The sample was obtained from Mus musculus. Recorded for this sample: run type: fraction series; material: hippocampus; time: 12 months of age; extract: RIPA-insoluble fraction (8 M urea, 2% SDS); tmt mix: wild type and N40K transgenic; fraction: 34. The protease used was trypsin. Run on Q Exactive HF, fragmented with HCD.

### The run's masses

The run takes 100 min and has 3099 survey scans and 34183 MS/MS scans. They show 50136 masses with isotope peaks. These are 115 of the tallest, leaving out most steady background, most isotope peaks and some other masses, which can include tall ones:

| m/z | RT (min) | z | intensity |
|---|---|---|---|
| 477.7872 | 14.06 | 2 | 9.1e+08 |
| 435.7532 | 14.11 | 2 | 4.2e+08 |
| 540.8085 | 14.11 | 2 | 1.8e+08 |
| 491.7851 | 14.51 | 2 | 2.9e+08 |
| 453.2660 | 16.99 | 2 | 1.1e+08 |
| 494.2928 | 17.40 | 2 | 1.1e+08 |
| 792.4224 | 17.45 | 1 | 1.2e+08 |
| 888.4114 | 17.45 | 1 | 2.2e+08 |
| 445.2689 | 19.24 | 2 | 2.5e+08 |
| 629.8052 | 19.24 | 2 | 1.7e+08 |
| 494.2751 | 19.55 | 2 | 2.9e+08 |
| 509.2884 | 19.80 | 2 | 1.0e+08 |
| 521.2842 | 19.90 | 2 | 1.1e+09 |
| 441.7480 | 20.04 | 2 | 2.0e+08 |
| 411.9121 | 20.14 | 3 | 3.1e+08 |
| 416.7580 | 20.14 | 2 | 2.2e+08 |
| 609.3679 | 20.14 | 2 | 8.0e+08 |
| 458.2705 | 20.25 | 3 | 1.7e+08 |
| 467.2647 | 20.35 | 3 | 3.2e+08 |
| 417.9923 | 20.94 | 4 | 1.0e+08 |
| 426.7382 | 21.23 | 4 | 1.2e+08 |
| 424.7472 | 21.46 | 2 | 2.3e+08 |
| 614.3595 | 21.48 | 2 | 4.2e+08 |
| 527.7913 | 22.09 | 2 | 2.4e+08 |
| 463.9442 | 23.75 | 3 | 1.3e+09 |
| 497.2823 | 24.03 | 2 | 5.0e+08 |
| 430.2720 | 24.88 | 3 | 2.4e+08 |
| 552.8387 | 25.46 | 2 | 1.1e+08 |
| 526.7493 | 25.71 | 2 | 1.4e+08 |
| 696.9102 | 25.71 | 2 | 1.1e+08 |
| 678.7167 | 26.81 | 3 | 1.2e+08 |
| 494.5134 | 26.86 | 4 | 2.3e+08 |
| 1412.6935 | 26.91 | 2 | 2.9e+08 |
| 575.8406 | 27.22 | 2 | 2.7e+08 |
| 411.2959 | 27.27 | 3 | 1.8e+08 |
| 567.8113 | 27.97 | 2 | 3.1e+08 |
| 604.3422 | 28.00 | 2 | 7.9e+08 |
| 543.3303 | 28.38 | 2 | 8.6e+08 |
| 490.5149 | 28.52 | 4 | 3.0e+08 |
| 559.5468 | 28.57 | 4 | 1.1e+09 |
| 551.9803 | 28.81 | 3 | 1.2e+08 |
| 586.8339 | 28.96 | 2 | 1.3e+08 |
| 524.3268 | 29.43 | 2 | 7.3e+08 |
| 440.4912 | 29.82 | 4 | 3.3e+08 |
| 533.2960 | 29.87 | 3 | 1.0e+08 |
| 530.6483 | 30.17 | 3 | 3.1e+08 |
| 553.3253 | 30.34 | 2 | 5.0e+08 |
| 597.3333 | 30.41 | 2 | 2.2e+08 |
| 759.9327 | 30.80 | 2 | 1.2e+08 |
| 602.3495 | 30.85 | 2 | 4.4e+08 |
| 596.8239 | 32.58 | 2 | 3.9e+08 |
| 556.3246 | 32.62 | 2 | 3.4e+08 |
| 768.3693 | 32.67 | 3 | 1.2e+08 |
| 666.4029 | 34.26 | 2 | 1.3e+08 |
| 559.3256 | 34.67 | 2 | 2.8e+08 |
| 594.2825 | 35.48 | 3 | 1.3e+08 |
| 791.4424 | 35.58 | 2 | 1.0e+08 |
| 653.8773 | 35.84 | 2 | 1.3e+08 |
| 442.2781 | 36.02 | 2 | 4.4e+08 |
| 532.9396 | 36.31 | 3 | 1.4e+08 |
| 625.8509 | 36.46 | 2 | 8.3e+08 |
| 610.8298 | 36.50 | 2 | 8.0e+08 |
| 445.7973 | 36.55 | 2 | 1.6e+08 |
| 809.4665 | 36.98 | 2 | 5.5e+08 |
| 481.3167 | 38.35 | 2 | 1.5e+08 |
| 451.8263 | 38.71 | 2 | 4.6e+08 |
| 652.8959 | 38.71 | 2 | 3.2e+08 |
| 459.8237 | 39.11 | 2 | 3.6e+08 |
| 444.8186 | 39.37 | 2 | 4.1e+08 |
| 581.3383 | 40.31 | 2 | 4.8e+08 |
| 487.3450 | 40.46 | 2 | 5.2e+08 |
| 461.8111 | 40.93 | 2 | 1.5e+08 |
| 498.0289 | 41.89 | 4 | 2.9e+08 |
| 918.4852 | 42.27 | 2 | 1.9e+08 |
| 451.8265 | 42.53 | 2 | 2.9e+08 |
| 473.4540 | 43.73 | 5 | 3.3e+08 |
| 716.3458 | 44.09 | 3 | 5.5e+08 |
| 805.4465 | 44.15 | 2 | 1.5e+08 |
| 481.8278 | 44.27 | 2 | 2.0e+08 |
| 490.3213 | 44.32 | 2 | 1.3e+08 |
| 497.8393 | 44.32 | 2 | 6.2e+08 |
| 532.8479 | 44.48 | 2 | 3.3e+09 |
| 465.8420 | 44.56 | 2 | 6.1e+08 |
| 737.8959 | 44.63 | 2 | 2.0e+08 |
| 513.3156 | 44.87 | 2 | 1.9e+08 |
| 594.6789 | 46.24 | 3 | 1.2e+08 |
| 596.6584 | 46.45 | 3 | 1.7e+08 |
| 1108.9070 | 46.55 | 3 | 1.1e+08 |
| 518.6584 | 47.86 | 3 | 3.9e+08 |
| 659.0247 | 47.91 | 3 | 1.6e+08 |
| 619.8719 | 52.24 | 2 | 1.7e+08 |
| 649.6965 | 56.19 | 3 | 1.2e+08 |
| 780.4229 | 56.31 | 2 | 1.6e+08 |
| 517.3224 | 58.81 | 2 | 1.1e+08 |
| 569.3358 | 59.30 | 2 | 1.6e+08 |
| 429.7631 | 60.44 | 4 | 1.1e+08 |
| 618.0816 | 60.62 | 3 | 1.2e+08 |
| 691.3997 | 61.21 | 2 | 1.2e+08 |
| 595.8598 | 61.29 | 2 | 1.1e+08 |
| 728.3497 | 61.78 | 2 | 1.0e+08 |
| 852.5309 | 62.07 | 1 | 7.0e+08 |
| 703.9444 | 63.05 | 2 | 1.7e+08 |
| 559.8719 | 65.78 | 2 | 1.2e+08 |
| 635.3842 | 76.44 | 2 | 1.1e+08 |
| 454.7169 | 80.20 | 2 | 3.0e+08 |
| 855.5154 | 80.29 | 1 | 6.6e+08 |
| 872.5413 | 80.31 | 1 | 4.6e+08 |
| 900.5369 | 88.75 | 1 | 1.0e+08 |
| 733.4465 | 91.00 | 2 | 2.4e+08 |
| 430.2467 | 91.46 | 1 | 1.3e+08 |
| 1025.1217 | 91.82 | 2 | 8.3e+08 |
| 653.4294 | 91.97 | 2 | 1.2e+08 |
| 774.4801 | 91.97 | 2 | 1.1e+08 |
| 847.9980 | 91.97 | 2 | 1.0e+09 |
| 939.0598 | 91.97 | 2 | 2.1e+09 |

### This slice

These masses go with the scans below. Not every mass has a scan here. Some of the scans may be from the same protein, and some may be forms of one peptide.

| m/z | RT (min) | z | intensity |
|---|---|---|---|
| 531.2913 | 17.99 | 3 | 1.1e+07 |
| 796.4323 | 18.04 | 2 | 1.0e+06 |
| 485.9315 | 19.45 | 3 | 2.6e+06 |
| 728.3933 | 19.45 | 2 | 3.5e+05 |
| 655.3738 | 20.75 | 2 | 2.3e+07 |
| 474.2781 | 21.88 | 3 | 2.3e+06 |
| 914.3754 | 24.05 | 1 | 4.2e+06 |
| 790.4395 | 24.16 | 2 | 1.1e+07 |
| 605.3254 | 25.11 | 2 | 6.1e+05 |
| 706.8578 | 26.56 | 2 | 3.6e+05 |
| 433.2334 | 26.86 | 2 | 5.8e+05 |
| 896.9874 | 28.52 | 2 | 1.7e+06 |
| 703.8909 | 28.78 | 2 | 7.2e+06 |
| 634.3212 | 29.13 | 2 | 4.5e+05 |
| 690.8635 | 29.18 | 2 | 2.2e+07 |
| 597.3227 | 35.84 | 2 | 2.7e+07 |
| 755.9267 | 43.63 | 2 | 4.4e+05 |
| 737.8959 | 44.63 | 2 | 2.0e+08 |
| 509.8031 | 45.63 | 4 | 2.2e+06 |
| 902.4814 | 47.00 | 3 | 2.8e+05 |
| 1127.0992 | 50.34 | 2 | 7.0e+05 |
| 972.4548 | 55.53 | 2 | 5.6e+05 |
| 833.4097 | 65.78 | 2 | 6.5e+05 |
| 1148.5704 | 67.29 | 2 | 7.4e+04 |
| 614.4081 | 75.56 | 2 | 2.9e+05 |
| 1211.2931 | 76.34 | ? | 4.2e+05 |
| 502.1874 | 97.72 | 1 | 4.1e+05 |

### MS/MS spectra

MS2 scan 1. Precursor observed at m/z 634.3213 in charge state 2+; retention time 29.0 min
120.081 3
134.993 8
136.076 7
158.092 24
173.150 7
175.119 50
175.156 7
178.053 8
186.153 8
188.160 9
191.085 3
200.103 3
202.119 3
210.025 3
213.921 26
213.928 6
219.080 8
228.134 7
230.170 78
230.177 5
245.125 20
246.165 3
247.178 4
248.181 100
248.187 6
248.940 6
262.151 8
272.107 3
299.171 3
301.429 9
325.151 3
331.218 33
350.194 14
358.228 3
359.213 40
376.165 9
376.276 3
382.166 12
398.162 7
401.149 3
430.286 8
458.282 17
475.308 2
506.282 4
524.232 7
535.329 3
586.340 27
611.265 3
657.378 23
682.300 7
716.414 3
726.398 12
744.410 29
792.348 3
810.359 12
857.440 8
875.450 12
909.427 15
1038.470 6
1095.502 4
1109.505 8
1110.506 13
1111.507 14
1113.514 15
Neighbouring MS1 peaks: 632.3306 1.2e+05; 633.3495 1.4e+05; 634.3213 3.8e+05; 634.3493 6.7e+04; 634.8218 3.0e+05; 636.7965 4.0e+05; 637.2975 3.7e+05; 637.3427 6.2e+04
Peak labels: 175.119 y_1, 262.151 y_2, 524.232 y_4, 611.265 y_5, 682.300 y_6, 810.359 y_7, 909.427 y_8, 359.213 b_1, 458.282 b_2, 586.340 b_3, 657.378 b_4, 744.410 b_5, 875.450 b_6, 158.092 y_1-17, 245.125 y_2-17, 376.165 y_3-17, 792.348 y_7-18, 726.398 b_5-18, 857.440 b_6-18, 331.218 a_1, 430.286 a_2, 716.414 a_5, 191.085 int(SM-28), 200.103 int(QA), 219.080 int(SM), 228.134 int(VQ), 299.171 int(VQA), 230.170 cleaved tag
Possible peptides:
* [TMT6plex]-EVQASMMSR (confidence 99%)

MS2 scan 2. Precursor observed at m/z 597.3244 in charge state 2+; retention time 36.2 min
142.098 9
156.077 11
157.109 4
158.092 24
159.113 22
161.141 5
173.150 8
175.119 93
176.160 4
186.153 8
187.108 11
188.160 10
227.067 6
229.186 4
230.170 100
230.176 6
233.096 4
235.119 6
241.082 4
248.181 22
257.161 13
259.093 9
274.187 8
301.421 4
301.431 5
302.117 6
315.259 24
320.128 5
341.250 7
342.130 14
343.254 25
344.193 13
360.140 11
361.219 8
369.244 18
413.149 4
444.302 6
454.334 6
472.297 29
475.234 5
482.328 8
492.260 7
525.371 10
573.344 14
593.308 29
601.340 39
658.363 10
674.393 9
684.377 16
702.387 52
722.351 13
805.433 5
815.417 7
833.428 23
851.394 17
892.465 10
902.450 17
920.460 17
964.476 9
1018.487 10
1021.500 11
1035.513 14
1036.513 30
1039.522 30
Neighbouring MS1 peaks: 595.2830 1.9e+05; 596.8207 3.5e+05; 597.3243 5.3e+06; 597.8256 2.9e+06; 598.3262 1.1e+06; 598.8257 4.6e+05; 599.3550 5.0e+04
Peak labels: 175.119 y_1, 274.187 y_2, 361.219 y_3, 492.260 y_4, 593.308 y_5, 722.351 y_6, 851.394 y_7, 343.254 b_1, 472.297 b_2, 601.340 b_3, 702.387 b_4, 833.428 b_5, 920.460 b_6, 157.109 y_1-18, 158.092 y_1-17, 257.161 y_2-17, 344.193 y_3-17, 475.234 y_4-17, 684.377 b_4-18, 815.417 b_5-18, 902.450 b_6-18, 315.259 a_1, 444.302 a_2, 573.344 a_3, 674.393 a_4, 805.433 a_5, 892.465 a_6, 159.113 int(SV-28), 187.108 int(SV), 233.096 int(TM), 241.082 int(EE-18), 259.093 int(EE), 302.117 int(TMS-18), 320.128 int(TMS), 342.130 int(EET-18), 360.140 int(EET), 230.170 cleaved tag
Possible peptides:
* [TMT6plex]-IEETMSVR (confidence 99%)

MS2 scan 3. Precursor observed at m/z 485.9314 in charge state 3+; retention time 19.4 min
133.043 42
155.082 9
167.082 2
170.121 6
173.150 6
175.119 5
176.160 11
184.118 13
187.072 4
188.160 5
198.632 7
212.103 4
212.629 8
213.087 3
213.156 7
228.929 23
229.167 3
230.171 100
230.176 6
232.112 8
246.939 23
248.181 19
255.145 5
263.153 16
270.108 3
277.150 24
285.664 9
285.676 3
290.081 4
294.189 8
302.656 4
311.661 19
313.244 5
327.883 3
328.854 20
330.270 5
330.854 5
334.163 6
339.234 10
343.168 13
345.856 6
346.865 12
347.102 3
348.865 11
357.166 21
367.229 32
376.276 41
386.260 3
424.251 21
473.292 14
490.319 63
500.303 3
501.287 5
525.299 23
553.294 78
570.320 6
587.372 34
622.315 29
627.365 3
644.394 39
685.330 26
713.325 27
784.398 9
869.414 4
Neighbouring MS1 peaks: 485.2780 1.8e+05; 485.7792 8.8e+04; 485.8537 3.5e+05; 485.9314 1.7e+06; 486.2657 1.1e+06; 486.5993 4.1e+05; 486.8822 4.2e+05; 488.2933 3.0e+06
Peak labels: 376.276 y_1, 490.319 y_2, 587.372 y_3, 294.189 y_3^2, 644.394 y_4, 367.229 b_1, 184.118 b_1^2, 424.251 b_2, 212.629 b_2^2, 553.294 b_3, 277.150 b_3^2, 713.325 b_4, 357.166 b_4^2, 869.414 b_6, 473.292 y_2-17, 285.676 y_3-17^2, 627.365 y_4-17, 339.234 a_1, 525.299 a_3, 685.330 a_4, 155.082 int(GP), 187.072 int(GE), 212.103 int(PN), 290.081 int(EC[Carbamidomethyl]), 347.102 int(GEC[Carbamidomethyl]), 133.043 immonium C(cam), 230.171 cleaved tag
Possible peptides:
* [TMT6plex]-HGEC[Carbamidomethyl]VGPNK[TMT6plex] (confidence 99%)

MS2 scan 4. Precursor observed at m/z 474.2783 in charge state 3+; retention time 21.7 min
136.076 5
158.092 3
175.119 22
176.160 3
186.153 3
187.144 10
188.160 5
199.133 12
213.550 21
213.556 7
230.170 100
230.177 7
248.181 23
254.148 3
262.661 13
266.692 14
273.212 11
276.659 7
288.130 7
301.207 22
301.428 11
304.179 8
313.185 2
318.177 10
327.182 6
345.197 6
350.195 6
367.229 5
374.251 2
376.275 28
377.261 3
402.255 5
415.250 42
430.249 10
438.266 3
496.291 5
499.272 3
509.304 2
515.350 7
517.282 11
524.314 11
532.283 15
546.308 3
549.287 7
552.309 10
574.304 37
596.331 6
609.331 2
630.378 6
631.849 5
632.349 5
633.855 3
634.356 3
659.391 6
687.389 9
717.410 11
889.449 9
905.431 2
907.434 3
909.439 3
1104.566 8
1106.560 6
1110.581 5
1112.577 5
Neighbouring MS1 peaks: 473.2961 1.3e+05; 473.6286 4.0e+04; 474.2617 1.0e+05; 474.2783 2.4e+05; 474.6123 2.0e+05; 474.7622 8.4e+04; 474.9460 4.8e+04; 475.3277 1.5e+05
Peak labels: 376.275 y_1, 266.692 y_2^2, 496.291 y_7^2, 301.207 b_1, 430.249 b_2, 517.282 b_3, 574.304 b_4, 687.389 b_5, 889.449 b_7, 515.350 y_2-17, 630.378 y_3-17, 717.410 y_4-17, 499.272 b_3-18, 273.212 a_1, 402.255 a_2, 546.308 a_4, 659.391 a_5, 230.170 cleaved tag
Possible peptides:
* [TMT6plex]-AESGLSDRK[TMT6plex] (confidence 99%)

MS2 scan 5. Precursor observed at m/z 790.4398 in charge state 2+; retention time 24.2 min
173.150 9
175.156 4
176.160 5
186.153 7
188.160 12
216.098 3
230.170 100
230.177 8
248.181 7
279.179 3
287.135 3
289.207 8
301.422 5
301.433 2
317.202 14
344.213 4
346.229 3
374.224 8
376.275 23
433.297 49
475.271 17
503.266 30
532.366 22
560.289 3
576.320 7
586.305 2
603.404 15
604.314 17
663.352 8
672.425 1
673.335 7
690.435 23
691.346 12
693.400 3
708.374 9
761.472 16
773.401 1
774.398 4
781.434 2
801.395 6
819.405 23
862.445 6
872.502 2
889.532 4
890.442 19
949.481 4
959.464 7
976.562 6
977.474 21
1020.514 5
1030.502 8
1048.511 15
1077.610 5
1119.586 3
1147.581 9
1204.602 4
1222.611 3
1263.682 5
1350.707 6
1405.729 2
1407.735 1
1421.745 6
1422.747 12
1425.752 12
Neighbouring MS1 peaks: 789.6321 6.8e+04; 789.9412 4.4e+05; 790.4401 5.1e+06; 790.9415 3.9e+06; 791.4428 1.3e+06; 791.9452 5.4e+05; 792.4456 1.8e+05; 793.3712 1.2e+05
Peak labels: 376.275 y_1, 433.297 y_2, 532.366 y_3, 603.404 y_4, 690.435 y_5, 761.472 y_6, 889.532 y_7, 976.562 y_8, 1077.610 y_9, 1263.682 y_11, 317.202 b_1, 374.224 b_2, 503.266 b_3, 604.314 b_4, 691.346 b_5, 819.405 b_6, 890.442 b_7, 977.474 b_8, 1048.511 b_9, 1147.581 b_10, 1204.602 b_11, 672.425 y_5-18, 872.502 y_7-17, 586.305 b_4-18, 673.335 b_5-18, 801.395 b_6-18, 959.464 b_8-18, 1030.502 b_9-18, 289.207 a_1, 346.229 a_2, 475.271 a_3, 576.320 a_4, 663.352 a_5, 862.445 a_7, 949.481 a_8, 1020.514 a_9, 1119.586 a_10, 781.434 parent-18^2, 216.098 int(SQ), 287.135 int(SQA), 230.170 cleaved tag
Possible peptides:
* [TMT6plex]-SGETSQASAVGK[TMT6plex] (confidence 99%)

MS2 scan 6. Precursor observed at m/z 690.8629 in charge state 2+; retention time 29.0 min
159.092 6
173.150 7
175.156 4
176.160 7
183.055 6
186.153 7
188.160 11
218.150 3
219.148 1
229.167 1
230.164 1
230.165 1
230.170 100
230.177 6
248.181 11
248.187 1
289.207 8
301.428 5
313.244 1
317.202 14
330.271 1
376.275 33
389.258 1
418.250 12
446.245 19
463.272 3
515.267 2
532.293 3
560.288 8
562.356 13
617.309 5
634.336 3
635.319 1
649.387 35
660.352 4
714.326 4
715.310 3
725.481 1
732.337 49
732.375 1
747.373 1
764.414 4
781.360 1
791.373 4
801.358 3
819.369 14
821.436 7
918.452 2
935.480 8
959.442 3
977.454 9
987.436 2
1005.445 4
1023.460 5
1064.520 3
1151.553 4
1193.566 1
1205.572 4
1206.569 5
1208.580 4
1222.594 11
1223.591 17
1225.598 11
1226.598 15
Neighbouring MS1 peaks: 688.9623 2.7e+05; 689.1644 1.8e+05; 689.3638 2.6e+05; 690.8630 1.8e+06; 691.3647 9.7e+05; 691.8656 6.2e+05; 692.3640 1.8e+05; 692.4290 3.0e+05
Peak labels: 376.275 y_1, 562.356 y_2, 649.387 y_3, 764.414 y_4, 821.436 y_5, 935.480 y_6, 1064.520 y_7, 317.202 b_1, 446.245 b_2, 560.288 b_3, 617.309 b_4, 732.337 b_5, 819.369 b_6, 1005.445 b_7, 918.452 y_6-17, 714.326 b_5-18, 715.310 b_5-17, 801.358 b_6-18, 987.436 b_7-18, 289.207 a_1, 418.250 a_2, 532.293 a_3, 791.373 a_6, 977.454 a_7, 159.092 immonium W, 230.170 cleaved tag
Possible peptides:
* [TMT6plex]-SENGDSWK[TMT6plex] (confidence 99%)

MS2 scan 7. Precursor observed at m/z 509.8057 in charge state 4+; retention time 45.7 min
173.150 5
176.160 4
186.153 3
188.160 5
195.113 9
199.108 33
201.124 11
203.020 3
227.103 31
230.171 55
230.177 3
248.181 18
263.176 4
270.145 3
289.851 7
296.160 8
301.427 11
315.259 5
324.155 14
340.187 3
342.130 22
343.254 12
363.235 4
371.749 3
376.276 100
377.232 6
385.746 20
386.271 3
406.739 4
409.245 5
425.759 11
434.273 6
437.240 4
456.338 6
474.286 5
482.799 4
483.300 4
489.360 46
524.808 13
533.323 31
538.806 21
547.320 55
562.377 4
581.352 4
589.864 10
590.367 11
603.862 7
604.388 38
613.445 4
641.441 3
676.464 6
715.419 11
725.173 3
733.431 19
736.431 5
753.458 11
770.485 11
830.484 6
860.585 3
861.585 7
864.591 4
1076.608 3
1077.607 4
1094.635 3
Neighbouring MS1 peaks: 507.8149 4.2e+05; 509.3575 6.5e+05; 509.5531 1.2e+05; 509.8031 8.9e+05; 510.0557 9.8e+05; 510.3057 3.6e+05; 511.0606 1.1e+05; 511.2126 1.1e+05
Peak labels: 376.276 y_1, 489.360 y_2, 604.388 y_3, 733.431 y_4, 830.484 y_5, 386.271 b_1, 641.441 b_3, 770.485 b_4, 385.746 b_4^2, 434.273 b_5^2, 289.851 b_5^3, 482.799 b_6^2, 547.320 b_7^2, 603.862 b_8^2, 715.419 y_4-18, 406.739 y_5-18^2, 263.176 b_2-17^2, 753.458 b_4-17, 377.232 b_4-17^2, 425.759 b_5-17^2, 474.286 b_6-17^2, 1076.608 b_7-17, 538.806 b_7-17^2, 613.445 a_3, 195.113 int(PP), 199.108 int(EP-28), 227.103 int(EP), 324.155 int(EPP), 340.187 int(PEL), 342.130 int(PED), 437.240 int(PPEL), 230.171 cleaved tag, 483.300 b_6^2 isotope
Possible peptides:
* [TMT6plex]-RRVEPPELPEDLK[TMT6plex] (confidence 99%)

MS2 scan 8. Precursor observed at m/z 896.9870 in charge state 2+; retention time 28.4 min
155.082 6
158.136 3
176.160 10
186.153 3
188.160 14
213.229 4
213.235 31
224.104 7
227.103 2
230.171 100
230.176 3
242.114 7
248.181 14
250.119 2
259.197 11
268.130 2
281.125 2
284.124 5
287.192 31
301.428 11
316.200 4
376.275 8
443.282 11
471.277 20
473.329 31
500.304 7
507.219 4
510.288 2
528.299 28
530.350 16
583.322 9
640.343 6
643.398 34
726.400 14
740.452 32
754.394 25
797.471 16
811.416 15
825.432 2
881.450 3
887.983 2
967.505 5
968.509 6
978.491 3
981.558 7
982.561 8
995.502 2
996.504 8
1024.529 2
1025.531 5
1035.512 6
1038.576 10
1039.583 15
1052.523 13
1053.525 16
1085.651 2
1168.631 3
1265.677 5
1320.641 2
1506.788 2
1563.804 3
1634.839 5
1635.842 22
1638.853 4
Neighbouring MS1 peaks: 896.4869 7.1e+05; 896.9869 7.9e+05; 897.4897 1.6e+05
Peak labels: 640.343 y_5, 754.394 y_6, 996.504 y_8, 1506.788 y_12, 287.192 b_1, 1039.583 b_7, 259.197 a_1, 887.983 parent-18^2, 230.171 cleaved tag
Possible peptides:
* [TMT6plex]-GYIAYELNSLQHR (confidence 45%)

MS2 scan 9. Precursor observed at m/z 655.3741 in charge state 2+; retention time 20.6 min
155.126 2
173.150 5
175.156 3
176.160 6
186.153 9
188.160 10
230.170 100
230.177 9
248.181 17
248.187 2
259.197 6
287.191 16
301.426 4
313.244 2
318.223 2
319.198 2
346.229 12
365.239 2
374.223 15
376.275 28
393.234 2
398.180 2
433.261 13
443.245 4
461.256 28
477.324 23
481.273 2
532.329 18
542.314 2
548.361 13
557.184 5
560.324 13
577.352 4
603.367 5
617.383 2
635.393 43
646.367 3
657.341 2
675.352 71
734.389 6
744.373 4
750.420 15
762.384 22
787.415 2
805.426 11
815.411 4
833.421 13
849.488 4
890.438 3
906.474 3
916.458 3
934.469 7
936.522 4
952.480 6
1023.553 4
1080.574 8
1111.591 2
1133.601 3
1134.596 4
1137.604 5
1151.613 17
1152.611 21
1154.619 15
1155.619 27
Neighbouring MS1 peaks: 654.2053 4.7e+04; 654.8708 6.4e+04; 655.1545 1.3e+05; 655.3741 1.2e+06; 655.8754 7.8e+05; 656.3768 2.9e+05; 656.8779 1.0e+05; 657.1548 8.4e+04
Peak labels: 376.275 y_1, 477.324 y_2, 548.361 y_3, 635.393 y_4, 750.420 y_5, 849.488 y_6, 936.522 y_7, 1023.553 y_8, 287.191 b_1, 374.223 b_2, 461.256 b_3, 560.324 b_4, 675.352 b_5, 762.384 b_6, 833.421 b_7, 934.469 b_8, 617.383 y_4-18, 443.245 b_3-18, 542.314 b_4-18, 657.341 b_5-18, 744.373 b_6-18, 815.411 b_7-18, 916.458 b_8-18, 259.197 a_1, 346.229 a_2, 433.261 a_3, 532.329 a_4, 734.389 a_6, 805.426 a_7, 906.474 a_8, 646.367 parent-18^2, 230.170 cleaved tag
Possible peptides:
* [TMT6plex]-GSSVDSATK[TMT6plex] (confidence 99%)

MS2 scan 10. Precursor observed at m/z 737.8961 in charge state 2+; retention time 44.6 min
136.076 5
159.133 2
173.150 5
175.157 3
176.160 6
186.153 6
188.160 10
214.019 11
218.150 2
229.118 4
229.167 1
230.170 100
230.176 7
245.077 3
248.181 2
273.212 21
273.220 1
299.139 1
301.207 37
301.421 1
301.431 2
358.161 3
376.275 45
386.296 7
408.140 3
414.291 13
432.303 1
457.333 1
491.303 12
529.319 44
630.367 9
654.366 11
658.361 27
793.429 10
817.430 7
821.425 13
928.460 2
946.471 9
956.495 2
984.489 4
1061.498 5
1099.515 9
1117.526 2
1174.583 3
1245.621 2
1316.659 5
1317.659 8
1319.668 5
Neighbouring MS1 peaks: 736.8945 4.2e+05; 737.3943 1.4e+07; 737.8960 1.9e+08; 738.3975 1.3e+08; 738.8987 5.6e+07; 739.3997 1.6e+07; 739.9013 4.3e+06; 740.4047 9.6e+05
Peak labels: 376.275 y_1, 491.303 y_2, 654.366 y_3, 817.430 y_4, 946.471 y_5, 1061.498 y_6, 1174.583 y_7, 301.207 b_1, 414.291 b_2, 529.319 b_3, 658.361 b_4, 821.425 b_5, 984.489 b_6, 1099.515 b_7, 928.460 y_5-18, 273.212 a_1, 386.296 a_2, 630.367 a_4, 793.429 a_5, 956.495 a_6, 229.118 int(LD), 245.077 int(DE), 358.161 int(LDE), 408.140 int(DEY), 136.076 immonium Y, 230.170 cleaved tag
Possible peptides:
* [TMT6plex]-ALDEYYDK[TMT6plex] (confidence 99%)

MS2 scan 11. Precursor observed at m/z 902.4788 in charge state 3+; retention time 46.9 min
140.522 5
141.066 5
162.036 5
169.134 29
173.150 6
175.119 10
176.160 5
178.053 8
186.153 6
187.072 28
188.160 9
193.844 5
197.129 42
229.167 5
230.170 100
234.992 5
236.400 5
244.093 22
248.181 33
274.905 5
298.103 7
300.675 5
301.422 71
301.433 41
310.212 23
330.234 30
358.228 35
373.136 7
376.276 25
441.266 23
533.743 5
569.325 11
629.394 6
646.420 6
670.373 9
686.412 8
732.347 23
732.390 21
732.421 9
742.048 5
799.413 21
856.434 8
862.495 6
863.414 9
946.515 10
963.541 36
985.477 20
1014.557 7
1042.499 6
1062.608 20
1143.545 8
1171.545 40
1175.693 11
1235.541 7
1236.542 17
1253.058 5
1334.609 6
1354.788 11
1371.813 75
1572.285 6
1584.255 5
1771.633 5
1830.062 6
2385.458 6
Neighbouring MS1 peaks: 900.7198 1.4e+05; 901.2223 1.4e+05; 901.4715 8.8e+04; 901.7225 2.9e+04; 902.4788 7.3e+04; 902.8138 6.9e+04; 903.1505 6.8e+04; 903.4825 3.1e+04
Peak labels: 376.276 y_1, 646.420 y_3, 862.495 y_5, 963.541 y_6, 1062.608 y_7, 1175.693 y_8, 1371.813 y_10, 686.412 y_10^2, 358.228 b_1, 863.414 b_6, 1235.541 b_10, 1334.609 b_11, 629.394 y_3-17, 946.515 y_6-17, 1354.788 y_10-17, 441.266 b_2-64, 569.325 b_4-64, 670.373 b_5-64, 799.413 b_6-64, 856.434 b_7-64, 985.477 b_8-64, 1042.499 b_9-64, 1171.545 b_10-64, 330.234 a_1, 244.093 int(GEG), 310.212 int(PVL), 373.136 int(EGEG), 230.170 cleaved tag
Possible peptides:
* [TMT6plex]-QM[Oxidation]AGTEGEGEVPVLVTSENRK[TMT6plex] (confidence 99%)

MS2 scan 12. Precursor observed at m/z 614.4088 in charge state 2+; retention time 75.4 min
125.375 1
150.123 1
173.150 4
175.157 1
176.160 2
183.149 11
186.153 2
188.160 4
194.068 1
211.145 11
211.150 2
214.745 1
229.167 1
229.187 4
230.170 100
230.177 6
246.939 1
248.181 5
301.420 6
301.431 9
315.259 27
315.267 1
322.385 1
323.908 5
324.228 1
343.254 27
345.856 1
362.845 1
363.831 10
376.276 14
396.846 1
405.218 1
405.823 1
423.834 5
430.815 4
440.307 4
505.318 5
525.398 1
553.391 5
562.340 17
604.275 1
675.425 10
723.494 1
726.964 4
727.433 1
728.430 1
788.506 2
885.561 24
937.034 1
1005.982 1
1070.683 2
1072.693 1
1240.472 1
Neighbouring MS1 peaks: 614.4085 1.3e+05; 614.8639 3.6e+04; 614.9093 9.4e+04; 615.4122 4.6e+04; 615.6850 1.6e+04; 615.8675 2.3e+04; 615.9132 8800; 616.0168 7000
Peak labels: 376.276 y_1, 505.318 y_2, 562.340 y_3, 675.425 y_4, 788.506 y_5, 885.561 y_6, 343.254 b_1, 440.307 b_2, 553.391 b_3, 723.494 b_5, 315.259 a_1, 525.398 a_3, 324.228 int(PIL), 230.170 cleaved tag
Possible peptides:
* [TMT6plex]-LPILGEK[TMT6plex] (confidence 85%)
* [TMT6plex]-LPLLGEK[TMT6plex] (confidence 10%)

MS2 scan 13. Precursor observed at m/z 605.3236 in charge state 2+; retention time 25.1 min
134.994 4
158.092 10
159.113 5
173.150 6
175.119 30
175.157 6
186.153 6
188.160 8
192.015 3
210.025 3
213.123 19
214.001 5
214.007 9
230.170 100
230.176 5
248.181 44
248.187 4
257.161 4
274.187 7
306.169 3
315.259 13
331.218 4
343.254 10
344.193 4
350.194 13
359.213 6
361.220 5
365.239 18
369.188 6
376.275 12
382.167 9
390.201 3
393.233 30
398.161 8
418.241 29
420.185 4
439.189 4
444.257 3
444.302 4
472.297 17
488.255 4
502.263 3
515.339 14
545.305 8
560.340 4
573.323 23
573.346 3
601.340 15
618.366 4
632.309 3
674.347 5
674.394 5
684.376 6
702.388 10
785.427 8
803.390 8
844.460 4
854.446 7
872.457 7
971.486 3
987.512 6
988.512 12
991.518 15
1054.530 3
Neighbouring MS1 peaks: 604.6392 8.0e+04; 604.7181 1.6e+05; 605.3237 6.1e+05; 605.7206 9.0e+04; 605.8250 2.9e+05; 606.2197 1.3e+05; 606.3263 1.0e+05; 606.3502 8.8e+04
Relative to scan 2, this peptide measures about 16.00 Da heavier. The peaks in common include scan 2's b_1, b_2, b_3, b_4, y_1, y_2 and y_3.
Peak labels: 175.119 y_1, 274.187 y_2, 361.220 y_3, 343.254 b_1, 472.297 b_2, 601.340 b_3, 702.388 b_4, 158.092 y_1-17, 257.161 y_2-17, 344.193 y_3-17, 444.257 y_4-64, 545.305 y_5-64, 674.347 y_6-64, 803.390 y_7-64, 684.376 b_4-18, 785.427 b_5-64, 872.457 b_6-64, 315.259 a_1, 444.302 a_2, 573.346 a_3, 674.394 a_4, 573.323 parent-64^2, 230.170 cleaved tag
Possible peptides:
* [TMT6plex]-IEETM[Oxidation]SVR (confidence 99%)

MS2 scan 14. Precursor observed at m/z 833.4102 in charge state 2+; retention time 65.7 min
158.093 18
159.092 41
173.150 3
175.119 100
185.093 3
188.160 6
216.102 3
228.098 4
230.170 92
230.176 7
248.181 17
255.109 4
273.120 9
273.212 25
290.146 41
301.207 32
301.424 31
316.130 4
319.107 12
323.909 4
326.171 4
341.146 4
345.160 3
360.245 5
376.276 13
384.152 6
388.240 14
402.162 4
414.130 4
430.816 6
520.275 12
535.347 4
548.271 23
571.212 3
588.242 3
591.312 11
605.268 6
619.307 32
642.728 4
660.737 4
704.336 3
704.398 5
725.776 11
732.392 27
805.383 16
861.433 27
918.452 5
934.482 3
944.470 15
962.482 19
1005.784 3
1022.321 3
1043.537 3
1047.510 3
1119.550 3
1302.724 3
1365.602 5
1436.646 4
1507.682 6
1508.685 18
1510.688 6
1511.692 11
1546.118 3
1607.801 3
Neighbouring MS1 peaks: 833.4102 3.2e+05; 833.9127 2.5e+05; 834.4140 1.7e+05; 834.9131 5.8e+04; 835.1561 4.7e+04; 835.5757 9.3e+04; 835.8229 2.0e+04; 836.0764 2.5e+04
Peak labels: 175.119 y_1, 290.146 y_2, 605.268 y_4, 704.336 y_5, 805.383 y_6, 1047.510 y_8, 1365.602 y_11, 301.207 b_1, 388.240 b_2, 548.271 b_3, 619.307 b_4, 732.392 b_5, 861.433 b_6, 962.482 b_7, 158.093 y_1-17, 273.120 y_2-17, 402.162 y_3-17, 588.242 y_4-17, 944.470 b_7-18, 1043.537 b_8-18, 273.212 a_1, 360.245 a_2, 520.275 a_3, 591.312 a_4, 704.398 a_5, 934.482 a_7, 316.130 int(WE), 319.107 int(SC[Carbamidomethyl]A), 345.160 int(C[Carbamidomethyl]AL), 159.092 immonium W, 230.170 cleaved tag
Possible peptides:
* [TMT6plex]-ASC[Carbamidomethyl]ALETVWEDR (confidence 99%)

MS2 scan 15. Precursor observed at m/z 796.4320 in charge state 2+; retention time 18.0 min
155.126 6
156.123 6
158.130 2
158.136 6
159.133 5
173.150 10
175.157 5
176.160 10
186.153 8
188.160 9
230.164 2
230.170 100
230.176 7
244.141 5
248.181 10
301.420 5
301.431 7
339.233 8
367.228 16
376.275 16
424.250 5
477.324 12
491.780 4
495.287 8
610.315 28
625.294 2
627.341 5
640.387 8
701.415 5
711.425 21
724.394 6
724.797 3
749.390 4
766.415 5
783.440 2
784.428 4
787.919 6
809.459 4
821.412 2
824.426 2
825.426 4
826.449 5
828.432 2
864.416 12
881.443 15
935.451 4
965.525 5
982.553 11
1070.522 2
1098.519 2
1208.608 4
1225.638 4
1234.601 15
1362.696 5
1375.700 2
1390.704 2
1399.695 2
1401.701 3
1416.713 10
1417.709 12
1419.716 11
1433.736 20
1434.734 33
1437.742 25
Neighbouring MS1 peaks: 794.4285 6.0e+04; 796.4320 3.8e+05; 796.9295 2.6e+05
Peak labels: 376.275 y_1, 477.324 y_2, 640.387 y_3, 711.425 y_4, 826.449 y_5, 982.553 y_6, 491.780 y_6^2, 1225.638 y_9, 367.228 b_1, 424.250 b_2, 495.287 b_3, 610.315 b_4, 766.415 b_5, 881.443 b_6, 965.525 y_6-17, 1208.608 y_9-17, 749.390 b_5-17, 864.416 b_6-17, 935.451 b_7-17, 1098.519 b_8-17, 339.233 a_1, 787.919 parent-17^2, 230.170 cleaved tag
Possible peptides:
* [TMT6plex]-HGADRDAYTK[TMT6plex] (confidence 99%)

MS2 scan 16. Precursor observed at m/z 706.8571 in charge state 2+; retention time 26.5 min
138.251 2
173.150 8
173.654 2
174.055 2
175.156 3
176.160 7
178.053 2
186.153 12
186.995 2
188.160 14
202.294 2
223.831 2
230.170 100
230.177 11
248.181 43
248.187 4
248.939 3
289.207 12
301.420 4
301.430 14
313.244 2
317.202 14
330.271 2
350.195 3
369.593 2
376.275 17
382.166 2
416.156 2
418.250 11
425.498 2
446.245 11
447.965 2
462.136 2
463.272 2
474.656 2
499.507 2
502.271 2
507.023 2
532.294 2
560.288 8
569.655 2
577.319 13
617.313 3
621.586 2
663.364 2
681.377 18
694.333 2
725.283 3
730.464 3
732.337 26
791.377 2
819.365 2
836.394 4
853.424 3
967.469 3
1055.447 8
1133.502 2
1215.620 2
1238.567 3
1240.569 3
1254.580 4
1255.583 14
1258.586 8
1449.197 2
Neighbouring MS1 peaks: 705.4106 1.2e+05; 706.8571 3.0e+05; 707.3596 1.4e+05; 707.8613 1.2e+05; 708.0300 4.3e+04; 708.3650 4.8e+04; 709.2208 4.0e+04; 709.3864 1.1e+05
Compared with scan 6, this peptide measures about 31.99 Da heavier. Recurring here: scan 6's b_1, b_2, b_3, b_4, b_5, b_6 and y_1. Moved by the same mass: that scan's y_3 to 681.377, y_5 to 853.424, y_6 to 967.469.
Peak labels: 376.275 y_1, 681.377 y_3, 853.424 y_5, 967.469 y_6, 317.202 b_1, 446.245 b_2, 560.288 b_3, 617.313 b_4, 732.337 b_5, 819.365 b_6, 577.319 y_2-17, 663.364 y_3-18, 836.394 y_5-17, 289.207 a_1, 418.250 a_2, 532.294 a_3, 791.377 a_6, 230.170 cleaved tag
Possible peptides:
* [TMT6plex]-SENGDSW[Dioxidation]K[TMT6plex] (confidence 90%)

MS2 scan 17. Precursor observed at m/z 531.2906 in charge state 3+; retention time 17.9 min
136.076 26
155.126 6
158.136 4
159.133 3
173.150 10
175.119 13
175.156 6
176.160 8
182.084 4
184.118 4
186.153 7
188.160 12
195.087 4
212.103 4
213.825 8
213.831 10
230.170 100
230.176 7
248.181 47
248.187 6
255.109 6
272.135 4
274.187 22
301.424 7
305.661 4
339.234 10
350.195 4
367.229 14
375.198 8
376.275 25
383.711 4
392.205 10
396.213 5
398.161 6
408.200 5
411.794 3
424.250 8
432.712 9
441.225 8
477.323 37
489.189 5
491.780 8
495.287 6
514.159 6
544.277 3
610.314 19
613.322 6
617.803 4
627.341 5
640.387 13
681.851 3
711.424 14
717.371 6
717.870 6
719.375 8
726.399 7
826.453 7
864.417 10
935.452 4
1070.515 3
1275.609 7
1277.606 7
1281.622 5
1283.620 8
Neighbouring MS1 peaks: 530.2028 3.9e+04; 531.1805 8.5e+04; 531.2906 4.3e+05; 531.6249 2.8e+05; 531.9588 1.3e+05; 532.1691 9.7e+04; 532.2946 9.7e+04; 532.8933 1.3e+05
Same neutral mass as scan 15, at another charge and at about the same time. Recurring here: scan 15's b_3, b_4, y_1, y_2, y_3, y_4, y_5 and y_6^2.
Peak labels: 376.275 y_1, 477.323 y_2, 640.387 y_3, 711.424 y_4, 826.453 y_5, 491.780 y_6^2, 613.322 y_9^2, 367.229 b_1, 184.118 b_1^2, 424.250 b_2, 495.287 b_3, 610.314 b_4, 305.661 b_4^2, 383.711 b_5^2, 441.225 b_6^2, 375.198 b_5-17^2, 864.417 b_6-17, 432.712 b_6-17^2, 935.452 b_7-17, 339.234 a_1, 136.076 immonium Y, 230.170 cleaved tag
Possible peptides:
* [TMT6plex]-HGADRDAYTK[TMT6plex] (confidence 99%)

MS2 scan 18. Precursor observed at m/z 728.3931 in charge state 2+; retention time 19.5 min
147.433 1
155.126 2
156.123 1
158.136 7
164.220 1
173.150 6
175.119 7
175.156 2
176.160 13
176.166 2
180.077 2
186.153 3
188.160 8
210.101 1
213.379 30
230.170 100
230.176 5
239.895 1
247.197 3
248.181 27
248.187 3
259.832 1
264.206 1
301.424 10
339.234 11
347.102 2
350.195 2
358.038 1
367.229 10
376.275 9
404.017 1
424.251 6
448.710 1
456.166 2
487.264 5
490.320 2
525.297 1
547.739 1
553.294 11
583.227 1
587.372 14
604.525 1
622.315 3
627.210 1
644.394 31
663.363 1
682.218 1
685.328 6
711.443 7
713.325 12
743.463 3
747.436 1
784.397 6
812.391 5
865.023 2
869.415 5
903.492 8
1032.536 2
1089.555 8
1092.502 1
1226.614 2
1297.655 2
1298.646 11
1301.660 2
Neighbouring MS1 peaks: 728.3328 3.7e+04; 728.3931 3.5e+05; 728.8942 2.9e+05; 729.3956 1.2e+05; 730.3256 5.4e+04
Same neutral mass as scan 3, at another charge and at about the same time. Shared peaks include that scan's b_2, b_3, b_4, b_6, y_1, y_2, y_3 and y_4.
Peak labels: 376.275 y_1, 490.320 y_2, 587.372 y_3, 644.394 y_4, 743.463 y_5, 903.492 y_6, 1032.536 y_7, 1089.555 y_8, 367.229 b_1, 424.251 b_2, 553.294 b_3, 713.325 b_4, 812.391 b_5, 869.415 b_6, 339.234 a_1, 525.297 a_3, 685.328 a_4, 784.397 a_5, 347.102 int(GEC[Carbamidomethyl]), 230.170 cleaved tag
Possible peptides:
* [TMT6plex]-HGEC[Carbamidomethyl]VGPNK[TMT6plex] (confidence 99%)

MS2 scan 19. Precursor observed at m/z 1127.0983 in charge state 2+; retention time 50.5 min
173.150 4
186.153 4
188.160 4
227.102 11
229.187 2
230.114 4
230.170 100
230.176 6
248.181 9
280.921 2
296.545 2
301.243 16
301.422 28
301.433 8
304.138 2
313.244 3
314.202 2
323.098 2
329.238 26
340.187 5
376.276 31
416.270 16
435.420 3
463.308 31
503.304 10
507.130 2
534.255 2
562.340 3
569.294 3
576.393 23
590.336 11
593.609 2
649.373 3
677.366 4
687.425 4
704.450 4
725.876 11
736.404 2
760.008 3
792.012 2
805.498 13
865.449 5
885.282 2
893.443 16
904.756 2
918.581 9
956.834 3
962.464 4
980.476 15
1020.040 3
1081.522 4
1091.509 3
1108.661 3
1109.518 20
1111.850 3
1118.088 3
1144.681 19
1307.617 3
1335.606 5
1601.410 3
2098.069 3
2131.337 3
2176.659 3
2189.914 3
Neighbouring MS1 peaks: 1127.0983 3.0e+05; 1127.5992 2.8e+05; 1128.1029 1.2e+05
Peak labels: 376.276 y_1, 463.308 y_2, 576.393 y_3, 704.450 y_4, 805.498 y_5, 918.581 y_6, 1144.681 y_8, 329.238 b_1, 416.270 b_2, 503.304 b_3, 590.336 b_4, 677.366 b_5, 893.443 b_7, 980.476 b_8, 1109.518 b_9, 1335.606 b_11, 687.425 y_4-17, 962.464 b_8-18, 1091.509 b_9-18, 301.243 a_1, 562.340 a_4, 649.373 a_5, 865.449 a_7, 1081.522 a_9, 1307.617 a_11, 1118.088 parent-18^2, 227.102 int(EP), 230.114 int(TQ), 340.187 int(PEL), 569.294 int(PELTQ), 230.170 cleaved tag
Possible peptides:
* [TMT6plex]-VSSSSSESEPELTQLSK[TMT6plex] (confidence 99%)

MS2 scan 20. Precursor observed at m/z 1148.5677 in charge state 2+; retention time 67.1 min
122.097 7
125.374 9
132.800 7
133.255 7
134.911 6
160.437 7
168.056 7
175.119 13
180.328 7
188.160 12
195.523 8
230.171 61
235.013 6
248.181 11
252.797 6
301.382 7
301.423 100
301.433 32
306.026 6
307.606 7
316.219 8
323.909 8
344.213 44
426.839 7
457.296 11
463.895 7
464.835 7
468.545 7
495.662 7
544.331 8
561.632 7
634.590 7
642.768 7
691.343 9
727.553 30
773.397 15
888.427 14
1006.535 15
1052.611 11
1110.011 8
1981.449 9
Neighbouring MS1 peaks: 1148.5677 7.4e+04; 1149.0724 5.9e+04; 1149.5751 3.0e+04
Peak labels: 175.119 y_1, 1006.535 y_9, 344.213 b_1, 457.296 b_2, 544.331 b_3, 773.397 b_5, 888.427 b_6, 316.219 a_1, 230.171 cleaved tag
Possible peptides:
* [TMT6plex]-NLSNDDSVTDSQMLTAISR (confidence 90%)

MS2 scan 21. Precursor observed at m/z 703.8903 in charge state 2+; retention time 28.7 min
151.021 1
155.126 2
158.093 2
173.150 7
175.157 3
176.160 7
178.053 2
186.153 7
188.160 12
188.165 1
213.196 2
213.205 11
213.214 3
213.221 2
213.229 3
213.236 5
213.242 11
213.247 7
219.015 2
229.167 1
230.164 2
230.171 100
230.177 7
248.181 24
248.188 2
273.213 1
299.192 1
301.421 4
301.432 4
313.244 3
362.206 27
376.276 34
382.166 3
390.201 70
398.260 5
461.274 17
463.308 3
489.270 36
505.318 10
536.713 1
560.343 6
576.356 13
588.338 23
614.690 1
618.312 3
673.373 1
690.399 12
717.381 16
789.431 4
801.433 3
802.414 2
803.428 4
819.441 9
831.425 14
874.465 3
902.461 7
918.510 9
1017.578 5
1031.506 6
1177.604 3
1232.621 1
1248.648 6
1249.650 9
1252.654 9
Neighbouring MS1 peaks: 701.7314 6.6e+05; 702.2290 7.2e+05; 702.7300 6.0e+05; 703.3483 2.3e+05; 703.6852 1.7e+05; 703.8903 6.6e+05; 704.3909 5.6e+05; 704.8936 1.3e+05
Peak labels: 376.276 y_1, 505.318 y_2, 576.356 y_3, 690.399 y_4, 819.441 y_5, 918.510 y_6, 1017.578 y_7, 390.201 b_1, 489.270 b_2, 588.338 b_3, 717.381 b_4, 831.425 b_5, 902.461 b_6, 1031.506 b_7, 673.373 y_4-17, 801.433 y_5-18, 802.414 y_5-17, 362.206 a_1, 461.274 a_2, 560.343 a_3, 803.428 a_5, 874.465 a_6, 230.171 cleaved tag
Possible peptides:
* [TMT6plex]-C[Carbamidomethyl]VVENAEK[TMT6plex] (confidence 99%)

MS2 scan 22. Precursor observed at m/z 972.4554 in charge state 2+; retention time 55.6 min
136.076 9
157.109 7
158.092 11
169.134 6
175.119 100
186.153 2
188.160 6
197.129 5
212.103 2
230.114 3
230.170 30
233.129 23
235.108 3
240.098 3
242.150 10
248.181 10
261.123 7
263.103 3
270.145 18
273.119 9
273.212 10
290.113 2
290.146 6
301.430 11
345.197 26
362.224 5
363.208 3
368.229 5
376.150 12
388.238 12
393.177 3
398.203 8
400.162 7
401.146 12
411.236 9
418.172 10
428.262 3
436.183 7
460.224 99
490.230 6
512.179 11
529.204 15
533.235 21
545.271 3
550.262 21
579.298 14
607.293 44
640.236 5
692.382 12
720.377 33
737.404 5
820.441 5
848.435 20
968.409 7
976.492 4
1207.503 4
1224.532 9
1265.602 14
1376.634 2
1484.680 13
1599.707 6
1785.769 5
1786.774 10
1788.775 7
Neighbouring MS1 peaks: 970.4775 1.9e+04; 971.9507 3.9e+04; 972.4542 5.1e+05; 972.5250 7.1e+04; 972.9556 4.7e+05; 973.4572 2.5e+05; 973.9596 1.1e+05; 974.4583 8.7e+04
Peak labels: 175.119 y_1, 290.146 y_2, 550.262 y_4, 968.409 y_8, 1224.532 y_10, 1484.680 y_12, 1599.707 y_13, 345.197 b_1, 460.224 b_2, 607.293 b_3, 720.377 b_4, 848.435 b_5, 976.492 b_6, 157.109 y_1-18, 158.092 y_1-17, 273.119 y_2-17, 436.183 y_3-17, 533.235 y_4-17, 1207.503 y_10-17, 1376.634 b_10-18, 579.298 a_3, 692.382 a_4, 820.441 a_5, 233.129 int(PY-28), 235.108 int(DF-28), 242.150 int(LQ), 261.123 int(PY), 263.103 int(DF), 376.150 int(PYD), 136.076 immonium Y, 230.170 cleaved tag
Possible peptides:
* [TMT6plex]-DDFLQQN[Ammonia-loss]GYTPYDR (confidence 70%)

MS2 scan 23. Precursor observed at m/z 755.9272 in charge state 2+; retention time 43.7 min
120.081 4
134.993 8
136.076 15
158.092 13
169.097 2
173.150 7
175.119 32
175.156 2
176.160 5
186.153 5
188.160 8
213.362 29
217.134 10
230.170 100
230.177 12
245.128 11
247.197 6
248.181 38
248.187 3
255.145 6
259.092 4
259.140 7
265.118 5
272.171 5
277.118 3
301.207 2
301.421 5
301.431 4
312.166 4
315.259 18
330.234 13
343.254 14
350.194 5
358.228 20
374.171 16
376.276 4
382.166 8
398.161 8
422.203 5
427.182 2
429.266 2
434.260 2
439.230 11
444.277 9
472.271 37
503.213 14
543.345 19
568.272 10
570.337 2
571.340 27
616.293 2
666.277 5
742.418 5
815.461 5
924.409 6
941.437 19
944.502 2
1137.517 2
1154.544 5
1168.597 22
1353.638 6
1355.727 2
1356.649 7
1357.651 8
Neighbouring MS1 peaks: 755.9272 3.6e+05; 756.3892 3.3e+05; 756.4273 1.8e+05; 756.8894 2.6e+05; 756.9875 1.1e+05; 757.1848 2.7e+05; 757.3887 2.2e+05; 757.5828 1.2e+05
Peak labels: 175.119 y_1, 272.171 y_2, 570.337 y_5, 742.418 y_7, 1168.597 y_11, 343.254 b_1, 158.092 y_1-17, 255.145 y_2-17, 312.166 y_3-17, 315.259 a_1, 230.170 cleaved tag
Possible peptides:
* [TMT6plex]-IPAEETAQLGPR (confidence 90%)
Probable co-eluting peptide: [TMT6plex]-QNVPFEEYTR [z=2] - 439.230 y_3, 472.271 b_2, 568.272 y_4, 571.340 b_3, 815.461 b_5, 941.437 y_7, 944.502 b_6, 1154.544 y_9

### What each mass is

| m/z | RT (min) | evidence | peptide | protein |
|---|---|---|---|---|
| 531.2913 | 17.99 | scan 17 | [TMT6plex]-HGADRDAYTK[TMT6plex] | Ank2 |
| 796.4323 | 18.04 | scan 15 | [TMT6plex]-HGADRDAYTK[TMT6plex] | Ank2 |
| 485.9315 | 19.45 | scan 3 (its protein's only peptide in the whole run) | [TMT6plex]-HGEC[Carbamidomethyl]VGPNK[TMT6plex] | Npnt (rests on one peptide) |
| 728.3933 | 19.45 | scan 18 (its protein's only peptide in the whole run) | [TMT6plex]-HGEC[Carbamidomethyl]VGPNK[TMT6plex] | Npnt (rests on one peptide) |
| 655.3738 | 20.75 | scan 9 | [TMT6plex]-GSSVDSATK[TMT6plex] | Ank2 |
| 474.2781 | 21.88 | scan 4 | [TMT6plex]-AESGLSDRK[TMT6plex] | Them6 |
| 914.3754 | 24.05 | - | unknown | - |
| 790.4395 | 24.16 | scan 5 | [TMT6plex]-SGETSQASAVGK[TMT6plex] | Ank2 |
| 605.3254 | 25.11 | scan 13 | [TMT6plex]-IEETM[Oxidation]SVR | Ank2 |
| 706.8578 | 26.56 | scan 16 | [TMT6plex]-SENGDSW[Dioxidation]K[TMT6plex] | Ank2 |
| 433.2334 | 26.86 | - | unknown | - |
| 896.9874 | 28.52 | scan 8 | [TMT6plex]-GYIAYELNSLQHR (only a guess) | Acacb, if the peptide is right |
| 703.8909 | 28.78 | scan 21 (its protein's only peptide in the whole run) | [TMT6plex]-C[Carbamidomethyl]VVENAEK[TMT6plex] | Slc6a17 (rests on one peptide) |
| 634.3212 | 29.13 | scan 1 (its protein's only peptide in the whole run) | [TMT6plex]-EVQASMMSR | Ckap4 (rests on one peptide) |
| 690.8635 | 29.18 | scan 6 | [TMT6plex]-SENGDSWK[TMT6plex] | Ank2 |
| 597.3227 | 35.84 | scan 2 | [TMT6plex]-IEETMSVR | Ank2 |
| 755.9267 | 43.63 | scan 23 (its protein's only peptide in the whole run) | [TMT6plex]-IPAEETAQLGPR | Spg11 (rests on one peptide) |
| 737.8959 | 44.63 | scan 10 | [TMT6plex]-ALDEYYDK[TMT6plex] | Atp6v1a |
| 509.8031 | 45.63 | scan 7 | [TMT6plex]-RRVEPPELPEDLK[TMT6plex] | Them6 |
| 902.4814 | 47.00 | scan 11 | [TMT6plex]-QM[Oxidation]AGTEGEGEVPVLVTSENRK[TMT6plex] | Ank2 |
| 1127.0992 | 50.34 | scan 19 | [TMT6plex]-VSSSSSESEPELTQLSK[TMT6plex] | Ank2 |
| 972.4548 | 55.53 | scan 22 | [TMT6plex]-DDFLQQN[Ammonia-loss]GYTPYDR (uncertain) | Atp6v1a, if the peptide is right |
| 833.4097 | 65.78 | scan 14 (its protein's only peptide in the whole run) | [TMT6plex]-ASC[Carbamidomethyl]ALETVWEDR | Eef1d (or a close relative) (rests on one peptide) |
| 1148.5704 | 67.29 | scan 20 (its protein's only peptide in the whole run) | [TMT6plex]-NLSNDDSVTDSQMLTAISR | Usp35 (rests on one peptide) |
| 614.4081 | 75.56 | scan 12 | [TMT6plex]-LPILGEK[TMT6plex] | Acacb (or a close relative) |
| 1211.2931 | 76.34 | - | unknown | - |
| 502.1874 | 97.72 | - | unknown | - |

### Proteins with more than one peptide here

- Scans 2, 5, 6, 9, 11, 13, 15, 16, 17 and 19: 7 peptides of Ankyrin-2 (Ank2, Q8C8R3). These scans cover residues 87-95, 717-726, 1066-1073, 1628-1639, 1944-1951 and 2598-2635 of its 3898 residues.
- Scans 4 and 7: 2 peptides of Protein THEM6 (Them6, Q80ZW2). These scans cover residues 170-182 and 197-205 of its 207 residues.